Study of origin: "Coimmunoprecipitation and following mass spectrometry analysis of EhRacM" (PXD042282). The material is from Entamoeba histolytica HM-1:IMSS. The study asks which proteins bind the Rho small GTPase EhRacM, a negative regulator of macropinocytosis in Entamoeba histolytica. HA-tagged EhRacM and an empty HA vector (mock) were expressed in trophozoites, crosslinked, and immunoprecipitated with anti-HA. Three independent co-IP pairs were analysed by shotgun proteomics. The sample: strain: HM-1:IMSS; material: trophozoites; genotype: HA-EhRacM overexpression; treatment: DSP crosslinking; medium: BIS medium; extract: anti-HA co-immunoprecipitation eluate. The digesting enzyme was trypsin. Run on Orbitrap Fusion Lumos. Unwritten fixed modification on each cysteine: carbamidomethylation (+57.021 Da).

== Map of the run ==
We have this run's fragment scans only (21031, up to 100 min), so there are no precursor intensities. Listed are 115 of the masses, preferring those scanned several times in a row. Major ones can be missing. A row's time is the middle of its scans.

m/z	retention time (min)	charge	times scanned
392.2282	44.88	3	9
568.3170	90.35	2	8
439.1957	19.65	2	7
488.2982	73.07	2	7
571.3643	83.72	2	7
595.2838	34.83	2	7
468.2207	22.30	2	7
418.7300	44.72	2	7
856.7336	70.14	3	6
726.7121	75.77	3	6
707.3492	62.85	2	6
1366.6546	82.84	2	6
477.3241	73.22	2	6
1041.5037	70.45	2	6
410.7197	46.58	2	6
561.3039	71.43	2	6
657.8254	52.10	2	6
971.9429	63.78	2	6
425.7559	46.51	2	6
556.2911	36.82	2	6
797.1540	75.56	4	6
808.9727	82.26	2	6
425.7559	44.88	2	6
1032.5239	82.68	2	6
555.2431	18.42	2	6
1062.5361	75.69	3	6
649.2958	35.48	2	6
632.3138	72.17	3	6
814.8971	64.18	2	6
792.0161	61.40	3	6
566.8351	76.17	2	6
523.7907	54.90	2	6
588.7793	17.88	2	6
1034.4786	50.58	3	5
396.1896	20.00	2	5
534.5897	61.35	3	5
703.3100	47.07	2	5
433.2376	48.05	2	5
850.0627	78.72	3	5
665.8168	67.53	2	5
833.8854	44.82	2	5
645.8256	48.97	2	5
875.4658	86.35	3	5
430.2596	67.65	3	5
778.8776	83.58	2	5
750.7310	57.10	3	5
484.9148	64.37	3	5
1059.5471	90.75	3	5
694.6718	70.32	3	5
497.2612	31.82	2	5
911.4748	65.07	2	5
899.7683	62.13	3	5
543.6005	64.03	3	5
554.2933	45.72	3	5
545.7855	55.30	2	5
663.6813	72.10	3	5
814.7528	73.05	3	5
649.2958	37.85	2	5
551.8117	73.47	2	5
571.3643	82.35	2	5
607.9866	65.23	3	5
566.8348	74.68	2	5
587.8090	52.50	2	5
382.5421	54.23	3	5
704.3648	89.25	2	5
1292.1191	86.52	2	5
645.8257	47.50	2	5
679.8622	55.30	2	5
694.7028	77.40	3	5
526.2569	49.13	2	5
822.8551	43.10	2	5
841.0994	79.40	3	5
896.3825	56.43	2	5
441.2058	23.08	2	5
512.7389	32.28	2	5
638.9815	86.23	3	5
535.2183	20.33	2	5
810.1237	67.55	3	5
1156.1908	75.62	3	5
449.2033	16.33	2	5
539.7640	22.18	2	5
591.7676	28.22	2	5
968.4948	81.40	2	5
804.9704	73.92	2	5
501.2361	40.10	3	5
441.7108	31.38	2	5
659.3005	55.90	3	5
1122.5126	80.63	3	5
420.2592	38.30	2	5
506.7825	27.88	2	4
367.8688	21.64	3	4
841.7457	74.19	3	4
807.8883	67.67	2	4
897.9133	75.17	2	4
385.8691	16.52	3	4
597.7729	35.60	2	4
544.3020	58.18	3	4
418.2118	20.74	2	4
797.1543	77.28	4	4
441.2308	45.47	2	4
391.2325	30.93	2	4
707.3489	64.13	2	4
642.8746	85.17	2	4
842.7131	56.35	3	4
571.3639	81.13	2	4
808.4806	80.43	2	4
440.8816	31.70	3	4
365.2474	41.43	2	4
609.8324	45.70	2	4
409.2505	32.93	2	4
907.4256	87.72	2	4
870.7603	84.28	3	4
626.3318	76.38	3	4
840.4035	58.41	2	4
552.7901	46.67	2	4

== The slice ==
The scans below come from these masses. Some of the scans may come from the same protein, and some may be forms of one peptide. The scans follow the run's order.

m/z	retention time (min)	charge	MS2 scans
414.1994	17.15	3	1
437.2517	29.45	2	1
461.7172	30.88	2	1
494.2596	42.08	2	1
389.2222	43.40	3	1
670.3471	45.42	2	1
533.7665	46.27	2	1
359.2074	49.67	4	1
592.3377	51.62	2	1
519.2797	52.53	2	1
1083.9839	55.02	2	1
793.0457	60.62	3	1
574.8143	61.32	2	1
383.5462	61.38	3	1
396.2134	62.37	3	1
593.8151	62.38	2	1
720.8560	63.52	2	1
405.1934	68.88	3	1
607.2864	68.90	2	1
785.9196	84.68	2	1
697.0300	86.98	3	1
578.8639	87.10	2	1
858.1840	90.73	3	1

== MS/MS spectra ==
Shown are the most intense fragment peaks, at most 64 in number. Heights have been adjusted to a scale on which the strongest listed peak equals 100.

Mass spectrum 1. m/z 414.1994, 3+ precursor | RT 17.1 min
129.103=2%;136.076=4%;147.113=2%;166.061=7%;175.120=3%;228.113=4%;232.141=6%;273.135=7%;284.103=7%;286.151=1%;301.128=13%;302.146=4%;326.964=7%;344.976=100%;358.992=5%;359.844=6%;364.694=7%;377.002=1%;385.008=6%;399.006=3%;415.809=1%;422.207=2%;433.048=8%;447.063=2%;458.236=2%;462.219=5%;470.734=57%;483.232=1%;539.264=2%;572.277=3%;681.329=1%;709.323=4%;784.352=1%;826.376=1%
Putative peptide: YHPDRNPEGR
ID confidence: 0.99
Annotated peaks: y1 = 175.120; y2 = 232.141; y4 = 458.236; y5 = 572.277; y6++ = 364.694; y7++ = 422.207; y8++ = 470.734; y9++ = 539.264; y9+++ = 359.844; b2 = 301.128; y7-NH3 = 826.376; y8-NH3++ = 462.219; a2 = 273.135; internal-PDRN = 483.232; internal-PDRNPE = 709.323; immonium Y = 136.076

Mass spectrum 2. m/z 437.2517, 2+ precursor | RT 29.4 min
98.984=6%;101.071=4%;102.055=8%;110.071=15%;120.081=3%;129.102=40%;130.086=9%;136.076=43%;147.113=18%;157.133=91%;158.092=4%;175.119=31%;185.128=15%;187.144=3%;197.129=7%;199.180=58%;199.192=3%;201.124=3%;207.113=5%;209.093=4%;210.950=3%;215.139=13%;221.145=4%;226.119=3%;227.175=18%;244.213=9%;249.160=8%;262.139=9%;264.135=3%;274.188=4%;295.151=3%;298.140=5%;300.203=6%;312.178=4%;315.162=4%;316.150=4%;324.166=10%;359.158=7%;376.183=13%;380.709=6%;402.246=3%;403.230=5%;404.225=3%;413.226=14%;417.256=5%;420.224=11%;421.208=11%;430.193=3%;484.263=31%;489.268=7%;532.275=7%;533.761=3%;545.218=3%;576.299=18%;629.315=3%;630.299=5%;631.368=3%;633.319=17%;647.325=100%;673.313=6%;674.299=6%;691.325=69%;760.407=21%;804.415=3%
Putative peptide: LLYATHR
ID confidence: 0.99
Annotated peaks: y1 = 175.119; y2 = 312.178; y3 = 413.226; y4 = 484.263; y5 = 647.325; y5++ = 324.166; y6 = 760.407; y6++ = 380.709; b2 = 227.175; y1-NH3 = 158.092; y2-NH3 = 295.151; y5-H2O = 629.315; y5-NH3 = 630.299; y5-H2O++ = 315.162; a2 = 199.180; immonium H = 110.071; immonium Y = 136.076
Probably mixed in: AIDSLNDK, charge 2, m/z 438.23; its peaks: y1 = 147.113; b2 = 185.128; y2 = 262.139; y3 = 376.183; y4 = 489.268; y5 = 576.299; y6 = 691.325; y7 = 804.415

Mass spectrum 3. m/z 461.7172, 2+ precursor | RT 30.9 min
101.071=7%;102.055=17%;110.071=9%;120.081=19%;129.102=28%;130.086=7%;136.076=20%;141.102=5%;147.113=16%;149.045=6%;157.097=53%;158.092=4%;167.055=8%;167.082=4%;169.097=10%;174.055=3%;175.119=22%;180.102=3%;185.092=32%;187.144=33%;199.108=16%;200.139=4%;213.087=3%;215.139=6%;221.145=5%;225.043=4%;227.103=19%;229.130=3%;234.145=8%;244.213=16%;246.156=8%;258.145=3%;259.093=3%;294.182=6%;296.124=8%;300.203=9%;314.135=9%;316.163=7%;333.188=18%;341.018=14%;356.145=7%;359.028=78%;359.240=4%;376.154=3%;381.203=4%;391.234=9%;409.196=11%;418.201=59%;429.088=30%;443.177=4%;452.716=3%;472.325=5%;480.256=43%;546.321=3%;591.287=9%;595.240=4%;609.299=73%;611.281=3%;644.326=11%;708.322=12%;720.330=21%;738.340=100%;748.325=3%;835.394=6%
Putative peptide: SPEEFSAR
ID confidence: 0.99
Annotated peaks: y1 = 175.119; y2 = 246.156; y3 = 333.188; y4 = 480.256; y5 = 609.299; y6 = 738.340; y7 = 835.394; y7++ = 418.201; b2 = 185.092; b3 = 314.135; b4 = 443.177; y1-NH3 = 158.092; y2-NH3 = 229.130; y3-NH3 = 316.163; y5-H2O = 591.287; y6-H2O = 720.330; y7-H2O++ = 409.196; b2-H2O = 167.082; b3-H2O = 296.124; a2 = 157.097; p-H2O++ = 452.716; internal-PE-CO = 199.108; internal-PE = 227.103; internal-EE = 259.093; internal-PEE = 356.145; immonium E = 102.055; immonium F = 120.081

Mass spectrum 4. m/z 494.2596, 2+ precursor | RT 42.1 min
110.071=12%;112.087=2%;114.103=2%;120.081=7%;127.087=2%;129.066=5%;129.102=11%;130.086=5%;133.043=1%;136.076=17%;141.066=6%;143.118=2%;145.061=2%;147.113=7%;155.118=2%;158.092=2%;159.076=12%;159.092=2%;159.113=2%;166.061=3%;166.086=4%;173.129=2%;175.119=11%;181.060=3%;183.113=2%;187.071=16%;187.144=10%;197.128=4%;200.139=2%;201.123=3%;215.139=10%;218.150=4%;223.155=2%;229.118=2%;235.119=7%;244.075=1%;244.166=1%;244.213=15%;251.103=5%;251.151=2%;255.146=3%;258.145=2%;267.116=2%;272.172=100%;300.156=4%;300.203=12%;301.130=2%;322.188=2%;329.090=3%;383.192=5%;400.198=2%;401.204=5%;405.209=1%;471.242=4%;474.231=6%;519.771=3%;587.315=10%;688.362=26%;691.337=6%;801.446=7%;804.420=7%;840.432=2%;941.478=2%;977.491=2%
Putative peptide: GEITLSDPR
ID confidence: 0.99
Annotated peaks: y1 = 175.119; y2 = 272.172; y4 = 474.231; y5 = 587.315; y6 = 688.362; y7 = 801.446; b2 = 187.071; b3 = 300.156; b4 = 401.204; y1-NH3 = 158.092; y2-NH3 = 255.146; b4-H2O = 383.192; a2 = 159.076; internal-LS-CO = 173.129; internal-LS-H2O = 183.113; internal-IT-CO = 187.144; internal-IT-H2O = 197.128; internal-LS = 201.123; internal-IT = 215.139; immonium R-NH3 = 112.087

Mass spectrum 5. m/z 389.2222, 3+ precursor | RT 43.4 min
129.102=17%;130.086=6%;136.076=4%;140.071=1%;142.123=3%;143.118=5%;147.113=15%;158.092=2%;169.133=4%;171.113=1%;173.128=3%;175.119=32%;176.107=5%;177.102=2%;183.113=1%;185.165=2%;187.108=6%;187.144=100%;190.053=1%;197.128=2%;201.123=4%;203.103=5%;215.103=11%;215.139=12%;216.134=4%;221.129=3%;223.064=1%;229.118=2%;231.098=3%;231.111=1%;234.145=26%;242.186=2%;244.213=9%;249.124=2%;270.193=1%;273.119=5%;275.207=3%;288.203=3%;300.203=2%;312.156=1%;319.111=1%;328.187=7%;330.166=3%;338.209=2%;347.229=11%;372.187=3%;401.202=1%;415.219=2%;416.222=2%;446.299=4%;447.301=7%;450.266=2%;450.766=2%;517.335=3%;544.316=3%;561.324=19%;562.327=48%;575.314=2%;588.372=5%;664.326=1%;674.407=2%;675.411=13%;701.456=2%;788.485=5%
Putative peptide: FTESLAEIKK
ID confidence: 0.90
Annotated peaks: y1 = 147.113; y2 = 275.207; y4 = 517.335; y5 = 588.372; y6 = 701.456; y7 = 788.485; b2 = 249.124; y1-H2O = 129.102; y1-NH3 = 130.086; y8-H2O++ = 450.266; b2-H2O = 231.111; a2 = 221.129; y8-H2O++ isotope = 450.766
Probably mixed in: TLDVLSK, charge 2, m/z 388.23; its peaks: b2 = 215.139; y2 = 234.145; b3 = 330.166; y3 = 347.229; y4 = 446.299; y5 = 561.324; y6 = 674.407

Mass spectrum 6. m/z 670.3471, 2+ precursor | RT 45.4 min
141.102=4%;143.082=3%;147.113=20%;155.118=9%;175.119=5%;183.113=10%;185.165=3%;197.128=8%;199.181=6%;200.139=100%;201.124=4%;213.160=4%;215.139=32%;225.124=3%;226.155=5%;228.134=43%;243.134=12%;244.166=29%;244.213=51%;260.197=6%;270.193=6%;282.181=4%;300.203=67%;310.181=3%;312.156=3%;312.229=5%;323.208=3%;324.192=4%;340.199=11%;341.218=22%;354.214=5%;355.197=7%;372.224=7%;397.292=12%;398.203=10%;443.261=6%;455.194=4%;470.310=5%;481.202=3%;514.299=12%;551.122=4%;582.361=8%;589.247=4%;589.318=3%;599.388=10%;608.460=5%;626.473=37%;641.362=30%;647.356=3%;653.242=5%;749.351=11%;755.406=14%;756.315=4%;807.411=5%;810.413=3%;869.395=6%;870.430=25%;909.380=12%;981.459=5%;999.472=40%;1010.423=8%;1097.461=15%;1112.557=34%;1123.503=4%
Putative peptide: NLLEDNPTAQPK
ID confidence: 0.99
Annotated peaks: y1 = 147.113; y2 = 244.166; y3 = 372.224; y4 = 443.261; y6 = 641.362; y7 = 755.406; y8 = 870.430; y9 = 999.472; y10 = 1112.557; b2 = 228.134; b3 = 341.218; y2-H2O = 226.155; y3-H2O = 354.214; y3-NH3 = 355.197; y9-H2O = 981.459; b3-H2O = 323.208; b3-NH3 = 324.192; a2 = 200.139; internal-PTAQ = 398.203
Probably mixed in: ELSTCCDDVLK, charge 2, m/z 670.30; its peaks: b2 = 243.134; y2 = 260.197; y5 = 589.318; y6 = 749.351; y7 = 909.380; y8 = 1010.423; y9 = 1097.461

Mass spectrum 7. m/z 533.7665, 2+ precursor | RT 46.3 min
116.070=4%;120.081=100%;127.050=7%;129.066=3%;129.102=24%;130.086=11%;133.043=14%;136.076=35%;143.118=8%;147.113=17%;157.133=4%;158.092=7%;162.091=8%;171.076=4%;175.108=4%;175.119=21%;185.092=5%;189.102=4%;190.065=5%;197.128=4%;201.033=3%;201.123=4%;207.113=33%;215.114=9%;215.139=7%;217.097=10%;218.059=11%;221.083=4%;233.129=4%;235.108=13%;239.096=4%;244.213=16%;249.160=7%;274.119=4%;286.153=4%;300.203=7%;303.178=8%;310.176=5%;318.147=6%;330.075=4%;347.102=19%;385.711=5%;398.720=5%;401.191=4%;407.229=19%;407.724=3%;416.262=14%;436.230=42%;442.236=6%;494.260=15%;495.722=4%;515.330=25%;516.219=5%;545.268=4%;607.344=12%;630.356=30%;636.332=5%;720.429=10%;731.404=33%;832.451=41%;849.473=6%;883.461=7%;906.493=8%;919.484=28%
Putative peptide: CGEILSPYK
ID confidence: 0.99
Annotated peaks: y1 = 147.113; y2 = 310.176; y3 = 407.229; y4 = 494.260; y5 = 607.344; y6 = 720.429; y7 = 849.473; y8 = 906.493; b2 = 218.059; b3 = 347.102; y1-H2O = 129.102; y1-NH3 = 130.086; y7-NH3 = 832.451; a1 = 133.043; a2 = 190.065; immonium Y = 136.076
Probably mixed in: FSTTDVIQR, charge 2, m/z 533.78; its peaks: y1 = 175.119; b2 = 235.108; y2 = 303.178; y3 = 416.262; y4 = 515.330; y5 = 630.356; y6 = 731.404; y8 = 919.484

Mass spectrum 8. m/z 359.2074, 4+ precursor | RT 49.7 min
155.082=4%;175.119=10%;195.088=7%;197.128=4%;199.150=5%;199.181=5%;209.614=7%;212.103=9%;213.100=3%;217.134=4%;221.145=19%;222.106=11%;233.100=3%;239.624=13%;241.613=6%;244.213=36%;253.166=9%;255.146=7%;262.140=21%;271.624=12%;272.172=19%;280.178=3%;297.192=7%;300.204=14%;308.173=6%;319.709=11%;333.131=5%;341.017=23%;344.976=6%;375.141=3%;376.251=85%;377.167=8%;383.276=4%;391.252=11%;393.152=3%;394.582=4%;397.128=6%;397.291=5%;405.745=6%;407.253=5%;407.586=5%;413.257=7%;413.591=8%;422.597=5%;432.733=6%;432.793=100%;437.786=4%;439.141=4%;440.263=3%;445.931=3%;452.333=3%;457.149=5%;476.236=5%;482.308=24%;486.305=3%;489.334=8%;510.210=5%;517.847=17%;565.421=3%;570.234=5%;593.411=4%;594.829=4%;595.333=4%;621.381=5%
Putative peptide: DM[Oxidation]HGILLRPIPR
ID confidence: 0.99
Annotated peaks: y1 = 175.119; y2 = 272.172; y4 = 482.308; y5++ = 319.709; y6++ = 376.251; y7++ = 432.793; y8++ = 489.334; y9++ = 517.847; y10+++ = 391.252; y11+++ = 440.263; b4 = 457.149; b5 = 570.234; y2-NH3 = 255.146; y5-NH3 = 621.381; b4-CH4SO = 393.152; b4-H2O = 439.141; internal-HG = 195.088; internal-HGI = 308.173; internal-LLR = 383.276

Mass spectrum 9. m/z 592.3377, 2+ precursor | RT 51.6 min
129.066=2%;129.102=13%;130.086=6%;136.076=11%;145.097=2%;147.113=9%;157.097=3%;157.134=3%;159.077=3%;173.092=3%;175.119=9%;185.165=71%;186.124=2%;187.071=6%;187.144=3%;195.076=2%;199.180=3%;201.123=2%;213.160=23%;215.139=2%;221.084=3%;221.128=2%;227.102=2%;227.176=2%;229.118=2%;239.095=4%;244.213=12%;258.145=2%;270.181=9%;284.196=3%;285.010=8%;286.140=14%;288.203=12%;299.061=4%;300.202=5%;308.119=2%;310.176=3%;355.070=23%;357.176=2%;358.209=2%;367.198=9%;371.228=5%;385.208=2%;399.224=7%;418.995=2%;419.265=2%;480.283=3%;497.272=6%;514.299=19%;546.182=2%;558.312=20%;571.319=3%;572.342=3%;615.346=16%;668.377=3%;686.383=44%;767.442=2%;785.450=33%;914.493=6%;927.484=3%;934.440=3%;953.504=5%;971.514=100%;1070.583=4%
Putative peptide: LVGEVATPEIR
ID confidence: 0.99
Annotated peaks: y1 = 175.119; y2 = 288.203; y4 = 514.299; y5 = 615.346; y6 = 686.383; y7 = 785.450; y8 = 914.493; y9 = 971.514; y10 = 1070.583; b2 = 213.160; b3 = 270.181; b4 = 399.224; y4-NH3 = 497.272; y6-H2O = 668.377; y9-H2O = 953.504; b5-H2O = 480.283; a2 = 185.165; a4 = 371.228; internal-VG-CO = 129.102; internal-AT-CO = 145.097; internal-VG = 157.097; internal-GE-CO = 159.077; internal-AT = 173.092; internal-GE = 187.071; internal-EV-CO = 201.123; internal-PE = 227.102; internal-EV = 229.118; internal-VGE = 286.140; internal-GEVA = 357.176; internal-VGEV = 385.208

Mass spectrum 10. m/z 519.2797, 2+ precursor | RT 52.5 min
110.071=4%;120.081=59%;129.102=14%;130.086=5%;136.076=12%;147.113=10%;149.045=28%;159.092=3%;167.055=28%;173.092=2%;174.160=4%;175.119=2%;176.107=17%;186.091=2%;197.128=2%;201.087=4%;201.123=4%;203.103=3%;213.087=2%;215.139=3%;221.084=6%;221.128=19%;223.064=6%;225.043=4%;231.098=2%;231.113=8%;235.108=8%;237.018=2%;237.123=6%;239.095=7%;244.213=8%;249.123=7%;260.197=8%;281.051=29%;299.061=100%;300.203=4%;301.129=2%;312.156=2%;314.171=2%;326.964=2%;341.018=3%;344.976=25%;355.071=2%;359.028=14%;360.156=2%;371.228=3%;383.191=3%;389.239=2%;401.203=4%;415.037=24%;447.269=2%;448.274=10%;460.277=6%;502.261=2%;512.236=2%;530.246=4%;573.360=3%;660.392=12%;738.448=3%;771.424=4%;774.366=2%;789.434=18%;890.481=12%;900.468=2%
Against scan 5, the neutral mass is about 128.10 Da lighter. Recurring here: that scan's b2 and y1. Moved by the same mass: that scan's y4 to 389.239 (y3 here), y5 to 460.277 (y4 here), y6 to 573.360 (y5 here), y7 to 660.392 (y6 here).
Putative peptide: FTESLAEIK
ID confidence: 0.99
Annotated peaks: y1 = 147.113; y2 = 260.197; y3 = 389.239; y4 = 460.277; y5 = 573.360; y6 = 660.392; y7 = 789.434; y8 = 890.481; b2 = 249.123; y1-H2O = 129.102; y1-NH3 = 130.086; y3-H2O = 371.228; y7-H2O = 771.424; b2-H2O = 231.113; b3-H2O = 360.156; a2 = 221.128; internal-LAE = 314.171; internal-ESLA = 401.203; immonium F = 120.081

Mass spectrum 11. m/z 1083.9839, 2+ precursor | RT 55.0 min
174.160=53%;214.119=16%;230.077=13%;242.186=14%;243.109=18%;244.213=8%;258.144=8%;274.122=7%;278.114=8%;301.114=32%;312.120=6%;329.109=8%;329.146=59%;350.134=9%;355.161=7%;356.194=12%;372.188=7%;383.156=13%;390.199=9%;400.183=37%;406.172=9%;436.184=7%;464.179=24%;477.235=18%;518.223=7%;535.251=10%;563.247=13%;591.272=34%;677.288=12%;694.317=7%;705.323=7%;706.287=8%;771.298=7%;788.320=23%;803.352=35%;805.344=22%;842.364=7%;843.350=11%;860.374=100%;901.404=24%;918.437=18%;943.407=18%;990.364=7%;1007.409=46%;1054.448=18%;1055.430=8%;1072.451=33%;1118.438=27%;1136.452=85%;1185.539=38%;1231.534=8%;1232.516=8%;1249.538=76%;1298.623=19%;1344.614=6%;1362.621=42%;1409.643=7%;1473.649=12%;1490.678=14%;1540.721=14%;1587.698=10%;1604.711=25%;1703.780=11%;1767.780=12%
Putative peptide: VNDAYNQLIEM[Oxidation]GPDNSNEK
ID confidence: 0.99
Annotated peaks: y3 = 390.199; y4 = 477.235; y5 = 591.272; y7 = 803.352; y8 = 860.374; y9 = 1007.409; y10 = 1136.452; y11 = 1249.538; y12 = 1362.621; y13 = 1490.678; y14 = 1604.711; y15 = 1767.780; b2 = 214.119; b3 = 329.146; b4 = 400.183; b5 = 563.247; b6 = 677.288; b7 = 805.344; b8 = 918.437; y2-H2O = 258.144; y3-H2O = 372.188; y8-H2O = 842.364; y8-NH3 = 843.350; y9-CH4SO = 943.407; y10-CH4SO = 1072.451; y10-H2O = 1118.438; y11-CH4SO = 1185.539; y11-H2O = 1231.534; y11-NH3 = 1232.516; y12-CH4SO = 1298.623; y12-H2O = 1344.614; y13-NH3 = 1473.649; y14-CH4SO = 1540.721; y14-NH3 = 1587.698; y15-CH4SO = 1703.780; b3-NH3 = 312.120; b4-NH3 = 383.156; b7-NH3 = 788.320; b8-NH3 = 901.404; a5 = 535.251; internal-ND = 230.077; internal-NQ = 243.109; internal-YN = 278.114; internal-NDA = 301.114; internal-DAY = 350.134; internal-NQL = 356.194; internal-YNQ = 406.172; internal-NDAY = 464.179

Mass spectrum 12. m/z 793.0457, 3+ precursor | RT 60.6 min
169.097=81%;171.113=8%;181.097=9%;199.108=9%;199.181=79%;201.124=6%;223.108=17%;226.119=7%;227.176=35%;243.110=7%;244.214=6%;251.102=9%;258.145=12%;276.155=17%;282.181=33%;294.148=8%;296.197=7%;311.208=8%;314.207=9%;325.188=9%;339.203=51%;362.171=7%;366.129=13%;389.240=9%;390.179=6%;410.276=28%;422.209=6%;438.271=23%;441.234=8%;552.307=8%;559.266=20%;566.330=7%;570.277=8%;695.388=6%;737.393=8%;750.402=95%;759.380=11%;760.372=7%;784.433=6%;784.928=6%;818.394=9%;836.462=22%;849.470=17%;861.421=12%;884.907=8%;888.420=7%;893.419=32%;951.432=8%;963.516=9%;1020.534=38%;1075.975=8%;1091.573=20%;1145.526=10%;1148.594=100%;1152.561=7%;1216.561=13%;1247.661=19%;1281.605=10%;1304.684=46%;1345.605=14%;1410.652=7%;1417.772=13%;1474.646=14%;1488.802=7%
Putative peptide: ILSYDPTLEEAEQESIHQM[Oxidation]K
ID confidence: 0.99
Annotated peaks: y2 = 294.148; y3 = 422.209; y4 = 559.266; y6 = 759.380; y7 = 888.420; y9 = 1145.526; y10 = 1216.561; y11 = 1345.605; y12 = 1474.646; y15++ = 893.419; y18++ = 1075.975; b2 = 227.176; b3 = 314.207; y6-CH4SO = 695.388; y10-CH4SO = 1152.561; y11-CH4SO = 1281.605; y12-CH4SO = 1410.652; y15-CH4SO++ = 861.421; y15-NH3++ = 884.907; b3-H2O = 296.197; a2 = 199.181; internal-SYD = 366.129; internal-PTLE = 441.234; internal-PTLEE = 570.277

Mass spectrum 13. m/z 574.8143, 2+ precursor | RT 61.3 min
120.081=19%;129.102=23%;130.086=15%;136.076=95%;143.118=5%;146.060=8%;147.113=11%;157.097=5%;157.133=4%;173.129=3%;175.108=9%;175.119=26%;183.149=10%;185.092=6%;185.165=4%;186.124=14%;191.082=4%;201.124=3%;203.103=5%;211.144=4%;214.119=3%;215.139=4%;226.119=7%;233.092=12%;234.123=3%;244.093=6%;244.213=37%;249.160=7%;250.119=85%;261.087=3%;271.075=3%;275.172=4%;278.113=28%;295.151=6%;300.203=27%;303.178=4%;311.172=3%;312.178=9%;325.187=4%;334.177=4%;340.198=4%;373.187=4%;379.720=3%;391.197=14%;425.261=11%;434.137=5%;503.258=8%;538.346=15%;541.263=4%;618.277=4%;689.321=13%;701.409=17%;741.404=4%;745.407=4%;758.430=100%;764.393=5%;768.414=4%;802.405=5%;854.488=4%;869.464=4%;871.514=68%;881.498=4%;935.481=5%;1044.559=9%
Putative peptide: NYLGYLIHR
ID confidence: 0.99
Annotated peaks: y1 = 175.119; y2 = 312.178; y3 = 425.261; y4 = 538.346; y5 = 701.409; y6 = 758.430; y6++ = 379.720; y7 = 871.514; b2 = 278.113; b3 = 391.197; y2-NH3 = 295.151; y6-NH3 = 741.404; y7-NH3 = 854.488; b2-NH3 = 261.087; b3-H2O = 373.187; a2 = 250.119; internal-YLG = 334.177; immonium Y = 136.076

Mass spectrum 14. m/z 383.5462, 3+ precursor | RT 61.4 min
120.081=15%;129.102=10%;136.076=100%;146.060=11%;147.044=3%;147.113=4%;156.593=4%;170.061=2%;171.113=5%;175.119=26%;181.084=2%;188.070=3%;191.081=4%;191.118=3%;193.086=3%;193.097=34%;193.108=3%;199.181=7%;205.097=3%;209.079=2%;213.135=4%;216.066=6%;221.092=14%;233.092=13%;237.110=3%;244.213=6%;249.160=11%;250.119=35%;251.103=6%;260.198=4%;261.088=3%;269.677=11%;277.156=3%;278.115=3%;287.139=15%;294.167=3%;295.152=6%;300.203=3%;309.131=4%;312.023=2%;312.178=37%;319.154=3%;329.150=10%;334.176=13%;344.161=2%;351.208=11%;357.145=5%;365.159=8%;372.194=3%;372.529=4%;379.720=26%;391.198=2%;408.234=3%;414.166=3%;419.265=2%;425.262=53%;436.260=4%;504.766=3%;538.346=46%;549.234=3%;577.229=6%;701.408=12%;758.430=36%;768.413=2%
Same neutral mass as scan 13, at another charge and at about the same time. The peaks in common include that scan's b3, y1, y2, y3, y4, y5, y6 and y6++.
Putative peptide: NYLGYLIHR
ID confidence: 0.99
Annotated peaks: y1 = 175.119; y2 = 312.178; y2++ = 156.593; y3 = 425.262; y3++ = 213.135; y4 = 538.346; y4++ = 269.677; y5 = 701.408; y5++ = 351.208; y6 = 758.430; y6++ = 379.720; y7++ = 436.260; b2 = 278.115; b3 = 391.198; y2-H2O = 294.167; y2-NH3 = 295.152; y3-NH3 = 408.234; b2-NH3 = 261.088; a2 = 250.119; internal-LG = 171.113; internal-GY-CO = 193.097; internal-GY = 221.092; internal-YL-CO = 249.160; internal-YL = 277.156; internal-YLG = 334.176; immonium Y = 136.076

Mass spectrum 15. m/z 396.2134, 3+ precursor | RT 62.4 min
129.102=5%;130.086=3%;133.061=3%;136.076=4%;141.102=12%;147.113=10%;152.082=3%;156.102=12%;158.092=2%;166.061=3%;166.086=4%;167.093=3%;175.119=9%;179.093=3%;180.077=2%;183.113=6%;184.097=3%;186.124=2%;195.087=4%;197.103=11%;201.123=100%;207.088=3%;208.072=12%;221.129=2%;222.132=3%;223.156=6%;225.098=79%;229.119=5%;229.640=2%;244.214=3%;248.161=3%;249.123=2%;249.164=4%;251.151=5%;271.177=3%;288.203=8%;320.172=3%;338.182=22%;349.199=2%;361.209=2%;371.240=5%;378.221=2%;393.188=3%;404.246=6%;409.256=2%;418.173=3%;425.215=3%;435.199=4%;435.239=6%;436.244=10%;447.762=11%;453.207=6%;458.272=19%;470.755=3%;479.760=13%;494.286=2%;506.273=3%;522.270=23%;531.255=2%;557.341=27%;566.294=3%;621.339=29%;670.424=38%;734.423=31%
Putative peptide: DISHIVSM[Oxidation]LR
ID confidence: 0.99
Annotated peaks: y1 = 175.119; y2 = 288.203; y3 = 435.239; y4 = 522.270; y5 = 621.339; y6 = 734.423; y7++ = 436.244; y8++ = 479.760; b2 = 229.119; b4 = 453.207; b5 = 566.294; y1-NH3 = 158.092; y2-NH3 = 271.177; y3-CH4SO = 371.240; y4-CH4SO = 458.272; y5-CH4SO = 557.341; y6-CH4SO = 670.424; y7-CH4SO++ = 404.246; y8-CH4SO++ = 447.762; y8-H2O++ = 470.755; b4-H2O = 435.199; a2 = 201.123; a4 = 425.215; internal-SH-CO = 197.103; internal-SH-H2O = 207.088; internal-HI-CO = 223.156; internal-SH = 225.098; internal-HI = 251.151; internal-ISH-H2O = 320.172; internal-ISH = 338.182

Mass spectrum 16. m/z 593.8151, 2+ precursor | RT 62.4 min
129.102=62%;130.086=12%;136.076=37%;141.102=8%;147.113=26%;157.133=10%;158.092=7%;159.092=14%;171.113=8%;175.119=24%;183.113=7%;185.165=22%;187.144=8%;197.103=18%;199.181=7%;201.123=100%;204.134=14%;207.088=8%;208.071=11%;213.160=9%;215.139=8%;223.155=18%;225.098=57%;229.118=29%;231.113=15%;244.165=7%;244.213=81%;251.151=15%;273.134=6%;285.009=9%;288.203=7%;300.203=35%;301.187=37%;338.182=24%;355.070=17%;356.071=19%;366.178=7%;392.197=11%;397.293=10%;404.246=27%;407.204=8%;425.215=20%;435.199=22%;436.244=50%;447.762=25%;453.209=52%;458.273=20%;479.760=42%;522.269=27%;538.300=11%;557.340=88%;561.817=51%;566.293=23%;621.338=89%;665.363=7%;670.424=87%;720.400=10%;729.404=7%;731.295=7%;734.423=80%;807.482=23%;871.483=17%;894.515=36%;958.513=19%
The same neutral mass as scan 15, at another charge and at about the same time. Recurring here: scan 15's b5, y1, y2, y4, y5, y6, y7++ and y8++.
Putative peptide: DISHIVSM[Oxidation]LR
ID confidence: 0.99
Annotated peaks: y1 = 175.119; y2 = 288.203; y4 = 522.269; y5 = 621.338; y6 = 734.423; y7 = 871.483; y7++ = 436.244; y8 = 958.513; y8++ = 479.760; b2 = 229.118; b4 = 453.209; b5 = 566.293; b6 = 665.363; y1-NH3 = 158.092; y4-CH4SO = 458.273; y5-CH4SO = 557.340; y6-CH4SO = 670.424; y7-CH4SO = 807.482; y7-CH4SO++ = 404.246; y8-CH4SO = 894.515; y8-CH4SO++ = 447.762; b4-H2O = 435.199; a2 = 201.123; a4 = 425.215; a5 = 538.300; p-CH4SO++ = 561.817; internal-ISH = 338.182

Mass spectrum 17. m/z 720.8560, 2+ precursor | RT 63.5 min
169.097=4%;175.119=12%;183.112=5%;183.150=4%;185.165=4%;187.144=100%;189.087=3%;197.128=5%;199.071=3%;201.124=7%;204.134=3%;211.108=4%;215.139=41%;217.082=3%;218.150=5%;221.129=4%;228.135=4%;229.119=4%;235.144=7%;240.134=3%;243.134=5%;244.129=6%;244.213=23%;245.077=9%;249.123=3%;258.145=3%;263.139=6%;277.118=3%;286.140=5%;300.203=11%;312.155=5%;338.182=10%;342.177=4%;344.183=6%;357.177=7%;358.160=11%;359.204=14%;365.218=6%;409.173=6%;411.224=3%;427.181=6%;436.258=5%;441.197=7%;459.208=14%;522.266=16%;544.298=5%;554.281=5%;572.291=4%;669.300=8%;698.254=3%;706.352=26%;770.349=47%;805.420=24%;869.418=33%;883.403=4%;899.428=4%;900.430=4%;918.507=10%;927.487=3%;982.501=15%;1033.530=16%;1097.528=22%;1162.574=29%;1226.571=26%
Putative peptide: TLEDLVTM[Oxidation]YPSR
ID confidence: 0.99
Annotated peaks: y1 = 175.119; y3 = 359.204; y4 = 522.266; y5 = 669.300; y6 = 770.349; y7 = 869.418; y8 = 982.501; y9 = 1097.528; y10 = 1226.571; b2 = 215.139; b3 = 344.183; b4 = 459.208; b5 = 572.291; y3-NH3 = 342.177; y6-CH4SO = 706.352; y7-CH4SO = 805.420; y8-CH4SO = 918.507; y9-CH4SO = 1033.530; y10-CH4SO = 1162.574; b2-H2O = 197.128; b4-H2O = 441.197; b5-H2O = 554.281; a2 = 187.144; a5 = 544.298; internal-VT-H2O = 183.112; internal-VT = 201.124; internal-ED-CO = 217.082; internal-DL = 229.119; internal-LE = 243.134; internal-ED = 245.077; internal-LED = 358.160

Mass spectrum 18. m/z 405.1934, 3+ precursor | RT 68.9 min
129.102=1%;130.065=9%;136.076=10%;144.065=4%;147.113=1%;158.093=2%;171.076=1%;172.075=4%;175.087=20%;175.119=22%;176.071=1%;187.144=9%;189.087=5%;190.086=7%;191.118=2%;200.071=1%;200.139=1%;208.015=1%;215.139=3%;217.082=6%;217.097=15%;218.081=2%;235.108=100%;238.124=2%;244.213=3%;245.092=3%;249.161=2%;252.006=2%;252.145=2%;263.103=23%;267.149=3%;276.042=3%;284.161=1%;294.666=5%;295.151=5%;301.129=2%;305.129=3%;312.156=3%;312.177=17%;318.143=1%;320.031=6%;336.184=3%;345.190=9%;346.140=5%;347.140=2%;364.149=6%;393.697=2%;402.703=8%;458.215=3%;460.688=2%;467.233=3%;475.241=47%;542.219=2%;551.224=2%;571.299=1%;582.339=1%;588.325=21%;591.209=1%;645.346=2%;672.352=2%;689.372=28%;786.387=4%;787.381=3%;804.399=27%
Putative peptide: DFFDTLYHR
ID confidence: 0.99
Annotated peaks: y1 = 175.119; y2 = 312.177; y3 = 475.241; y3++ = 238.124; y4 = 588.325; y4++ = 294.666; y5 = 689.372; y5++ = 345.190; y6 = 804.399; y6++ = 402.703; b2 = 263.103; y1-NH3 = 158.093; y2-NH3 = 295.151; y3-NH3 = 458.215; y4-NH3 = 571.299; y5-NH3 = 672.352; y5-H2O++ = 336.184; y6-H2O = 786.387; y6-H2O++ = 393.697; y7-H2O++ = 467.233; b2-H2O = 245.092; a2 = 235.108; internal-TL-CO = 187.144; internal-DT-CO = 189.087; internal-TL = 215.139; internal-DT = 217.082; internal-YH = 301.129; internal-FDT-H2O = 346.140; internal-FDT = 364.149; immonium Y = 136.076

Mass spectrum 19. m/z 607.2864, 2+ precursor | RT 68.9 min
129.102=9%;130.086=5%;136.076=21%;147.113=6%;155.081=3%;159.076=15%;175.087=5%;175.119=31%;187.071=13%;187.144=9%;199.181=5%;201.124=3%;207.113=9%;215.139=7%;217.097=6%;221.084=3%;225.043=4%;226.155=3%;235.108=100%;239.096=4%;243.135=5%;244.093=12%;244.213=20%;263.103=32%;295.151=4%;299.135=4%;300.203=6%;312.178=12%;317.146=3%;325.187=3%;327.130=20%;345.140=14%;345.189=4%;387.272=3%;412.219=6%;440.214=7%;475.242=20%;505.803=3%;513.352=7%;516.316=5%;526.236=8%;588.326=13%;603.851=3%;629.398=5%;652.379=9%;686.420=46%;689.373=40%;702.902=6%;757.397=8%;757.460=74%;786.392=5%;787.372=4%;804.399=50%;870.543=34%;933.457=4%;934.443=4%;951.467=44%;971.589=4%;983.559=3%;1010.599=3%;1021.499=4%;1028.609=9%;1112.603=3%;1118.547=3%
Same neutral mass as scan 18, at another charge and at about the same time. Recurring here: that scan's b2, y1, y2, y3, y4, y5, y5++ and y6.
Putative peptide: DFFDTLYHR
ID confidence: 0.99
Annotated peaks: y1 = 175.119; y2 = 312.178; y3 = 475.242; y4 = 588.326; y5 = 689.373; y5++ = 345.189; y6 = 804.399; y7 = 951.467; b2 = 263.103; y2-NH3 = 295.151; y6-H2O = 786.392; y6-NH3 = 787.372; y7-H2O = 933.457; y7-NH3 = 934.443; a2 = 235.108; internal-TL-CO = 187.144; internal-TL = 215.139; immonium Y = 136.076
Probably mixed in: DAGTIAGLEVLR, charge 2, m/z 607.84; its peaks: b2 = 187.071; b3 = 244.093; b4 = 345.140; y3 = 387.272; y4 = 516.316; y5 = 629.398; y6 = 686.420; y7 = 757.460; y8 = 870.543; y9 = 971.589; y10 = 1028.609

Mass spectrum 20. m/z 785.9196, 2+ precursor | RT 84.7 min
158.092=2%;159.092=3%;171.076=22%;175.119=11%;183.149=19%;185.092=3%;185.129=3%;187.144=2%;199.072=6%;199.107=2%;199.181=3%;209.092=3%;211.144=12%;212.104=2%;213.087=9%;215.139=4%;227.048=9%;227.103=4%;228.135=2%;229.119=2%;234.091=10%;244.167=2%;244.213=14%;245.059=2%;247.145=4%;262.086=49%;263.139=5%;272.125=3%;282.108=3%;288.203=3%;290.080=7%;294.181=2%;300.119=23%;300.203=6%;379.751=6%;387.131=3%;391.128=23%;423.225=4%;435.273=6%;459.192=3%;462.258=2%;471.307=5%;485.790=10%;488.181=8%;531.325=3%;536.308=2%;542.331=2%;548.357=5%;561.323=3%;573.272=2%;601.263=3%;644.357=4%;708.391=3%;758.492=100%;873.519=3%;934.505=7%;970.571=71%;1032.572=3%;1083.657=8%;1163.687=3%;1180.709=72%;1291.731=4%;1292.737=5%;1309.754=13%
Putative peptide: TCEPLPDPIIFLR
ID confidence: 0.99
Annotated peaks: y1 = 175.119; y2 = 288.203; y3 = 435.273; y4 = 548.357; y6 = 758.492; y6++ = 379.751; y7 = 873.519; y8 = 970.571; y8++ = 485.790; y9 = 1083.657; y9++ = 542.331; y10 = 1180.709; y11 = 1309.754; b2 = 262.086; b3 = 391.128; b4 = 488.181; b5 = 601.263; y1-NH3 = 158.092; y4-NH3 = 531.325; y10-NH3 = 1163.687; y11-H2O = 1291.731; y11-NH3 = 1292.737; a2 = 234.091; a5 = 573.272; internal-PL-CO = 183.149; internal-PD-CO = 185.092; internal-EP-CO = 199.107; internal-EP-H2O = 209.092; internal-PL = 211.144; internal-PD = 213.087; internal-EP = 227.103; internal-CE = 290.080; internal-CEP = 387.131; internal-PLPD = 423.225; internal-PDPII = 536.308

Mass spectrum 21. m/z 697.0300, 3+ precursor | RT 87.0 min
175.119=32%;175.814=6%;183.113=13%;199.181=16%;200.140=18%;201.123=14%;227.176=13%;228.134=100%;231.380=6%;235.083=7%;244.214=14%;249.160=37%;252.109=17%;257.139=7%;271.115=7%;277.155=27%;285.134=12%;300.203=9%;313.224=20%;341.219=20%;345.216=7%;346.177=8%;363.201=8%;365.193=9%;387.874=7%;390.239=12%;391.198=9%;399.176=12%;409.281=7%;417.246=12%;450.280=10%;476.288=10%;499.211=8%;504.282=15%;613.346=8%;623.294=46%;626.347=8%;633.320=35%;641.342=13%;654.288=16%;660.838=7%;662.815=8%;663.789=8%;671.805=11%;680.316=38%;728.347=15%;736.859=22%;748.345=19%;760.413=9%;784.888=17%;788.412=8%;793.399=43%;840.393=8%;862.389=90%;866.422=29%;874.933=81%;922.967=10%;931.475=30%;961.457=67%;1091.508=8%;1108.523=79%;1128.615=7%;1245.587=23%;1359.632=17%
Putative peptide: GGLLYLLNHFVNDSELER
ID confidence: 0.99
Annotated peaks: y1 = 175.119; y3 = 417.246; y5 = 633.320; y6 = 748.345; y7 = 862.389; y8 = 961.457; y9 = 1108.523; y10 = 1245.587; y10++ = 623.294; y11 = 1359.632; y11++ = 680.316; y12++ = 736.859; y13++ = 793.399; y14++ = 874.933; y15++ = 931.475; b3 = 228.134; b4 = 341.219; b5 = 504.282; b10 = 1128.615; y9-NH3 = 1091.508; y11-NH3++ = 671.805; y12-NH3++ = 728.347; y13-NH3++ = 784.888; y14-NH3++ = 866.422; y15-NH3++ = 922.967; a3 = 200.140; a4 = 313.224; a5 = 476.288; internal-LL-CO = 199.181; internal-LL = 227.176; internal-LY-CO = 249.160; internal-NH = 252.109; internal-HF-CO = 257.139; internal-LY = 277.155; internal-HF = 285.134; internal-LNH = 365.193; internal-LLY = 390.239; internal-NHF = 399.176

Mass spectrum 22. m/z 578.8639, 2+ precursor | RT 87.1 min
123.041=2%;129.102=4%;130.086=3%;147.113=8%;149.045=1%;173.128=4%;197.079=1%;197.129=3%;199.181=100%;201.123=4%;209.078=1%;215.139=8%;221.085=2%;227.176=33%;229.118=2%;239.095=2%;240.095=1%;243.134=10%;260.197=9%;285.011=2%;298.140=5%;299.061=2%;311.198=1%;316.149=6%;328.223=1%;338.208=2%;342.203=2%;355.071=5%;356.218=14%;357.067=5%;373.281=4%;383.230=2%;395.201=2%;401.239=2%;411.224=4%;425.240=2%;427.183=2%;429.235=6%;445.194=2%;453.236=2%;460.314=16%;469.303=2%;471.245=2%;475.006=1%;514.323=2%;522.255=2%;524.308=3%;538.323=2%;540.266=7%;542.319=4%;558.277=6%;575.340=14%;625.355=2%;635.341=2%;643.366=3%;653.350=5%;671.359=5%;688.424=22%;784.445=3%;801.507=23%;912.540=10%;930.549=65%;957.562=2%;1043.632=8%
Putative peptide: LIELLDSLLK
ID confidence: 0.99
Annotated peaks: y1 = 147.113; y2 = 260.197; y3 = 373.281; y4 = 460.314; y5 = 575.340; y6 = 688.424; y7 = 801.507; y8 = 930.549; y9 = 1043.632; b2 = 227.176; b3 = 356.218; b4 = 469.303; b7 = 784.445; y1-H2O = 129.102; y1-NH3 = 130.086; y8-H2O = 912.540; b3-H2O = 338.208; a2 = 199.181; a3 = 328.223; internal-SL-CO = 173.128; internal-SL = 201.123; internal-IE-CO = 215.139; internal-LD = 229.118; internal-IE = 243.134; internal-LDS-H2O = 298.140; internal-LDS = 316.149; internal-LLD = 342.203; internal-LLDS = 429.235; internal-ELLD = 471.245

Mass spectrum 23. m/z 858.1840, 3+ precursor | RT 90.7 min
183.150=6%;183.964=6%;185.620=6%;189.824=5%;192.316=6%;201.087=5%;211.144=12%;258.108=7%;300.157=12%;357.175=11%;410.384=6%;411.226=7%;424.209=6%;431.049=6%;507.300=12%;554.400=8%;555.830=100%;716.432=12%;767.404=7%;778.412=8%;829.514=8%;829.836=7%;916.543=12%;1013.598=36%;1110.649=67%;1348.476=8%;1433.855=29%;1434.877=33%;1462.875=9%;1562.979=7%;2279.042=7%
Putative peptide: IGEAVELSVLKPLIPPSLITVLDR
ID confidence: 0.90
Annotated peaks: y6 = 716.432; y7 = 829.514; y8 = 916.543; y9 = 1013.598; y9++ = 507.300; y10 = 1110.649; y10++ = 555.830; y13 = 1433.855; b3 = 300.157; b14 = 1462.875; internal-PL-CO = 183.150; internal-EA = 201.087; internal-PL = 211.144; internal-GEA = 258.108; internal-GEAV = 357.175

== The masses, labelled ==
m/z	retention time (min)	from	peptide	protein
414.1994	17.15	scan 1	YHPDRNPEGR	J domain-containing protein (C4M2V8)
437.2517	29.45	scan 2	LLYATHR	J domain-containing protein (C4M2V8)
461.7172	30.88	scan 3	SPEEFSAR	J domain-containing protein (C4M2V8)
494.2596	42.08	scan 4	GEITLSDPR	J domain-containing protein (C4M2V8)
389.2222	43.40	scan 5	FTESLAEIKK	J domain-containing protein (C4M2V8)
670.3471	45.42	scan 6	NLLEDNPTAQPK	J domain-containing protein (C4M2V8)
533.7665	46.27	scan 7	CGEILSPYK	J domain-containing protein (C4M2V8)
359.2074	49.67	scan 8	DM[Oxidation]HGILLRPIPR	J domain-containing protein (C4M2V8)
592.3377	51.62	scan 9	LVGEVATPEIR	J domain-containing protein (C4M2V8)
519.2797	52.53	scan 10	FTESLAEIK	J domain-containing protein (C4M2V8)
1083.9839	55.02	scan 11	VNDAYNQLIEM[Oxidation]GPDNSNEK	J domain-containing protein (C4M2V8)
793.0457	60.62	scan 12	ILSYDPTLEEAEQESIHQM[Oxidation]K	J domain-containing protein (C4M2V8)
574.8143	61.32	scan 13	NYLGYLIHR	J domain-containing protein (C4M2V8)
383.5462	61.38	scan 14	NYLGYLIHR	J domain-containing protein (C4M2V8)
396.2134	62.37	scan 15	DISHIVSM[Oxidation]LR	J domain-containing protein (C4M2V8)
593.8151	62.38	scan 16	DISHIVSM[Oxidation]LR	J domain-containing protein (C4M2V8)
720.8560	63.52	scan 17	TLEDLVTM[Oxidation]YPSR	J domain-containing protein (C4M2V8)
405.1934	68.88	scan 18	DFFDTLYHR	J domain-containing protein (C4M2V8)
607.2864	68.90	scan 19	DFFDTLYHR	J domain-containing protein (C4M2V8)
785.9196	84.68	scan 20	TCEPLPDPIIFLR	J domain-containing protein (C4M2V8)
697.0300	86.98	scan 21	GGLLYLLNHFVNDSELER	J domain-containing protein (C4M2V8)
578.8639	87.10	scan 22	LIELLDSLLK	J domain-containing protein (C4M2V8)
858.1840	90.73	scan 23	IGEAVELSVLKPLIPPSLITVLDR	J domain-containing protein (C4M2V8)

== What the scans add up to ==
- Scans 1, 2, 3, 4, 5, 6, 7, 8, 9, 10, 11, 12, 13, 14, 15, 16, 17, 18, 19, 20, 21, 22 and 23: 20 peptides of J domain-containing protein (EHI_188910, C4M2V8). These scans cover residues 786-803, 836-845, 856-865, 991-1014, 1049-1060, 1084-1090, 1094-1136, 1261-1270, 1276-1294, 1309-1317, 1396-1405, 1449-1477, 1594-1606 and 1726-1743 of its 2111 residues.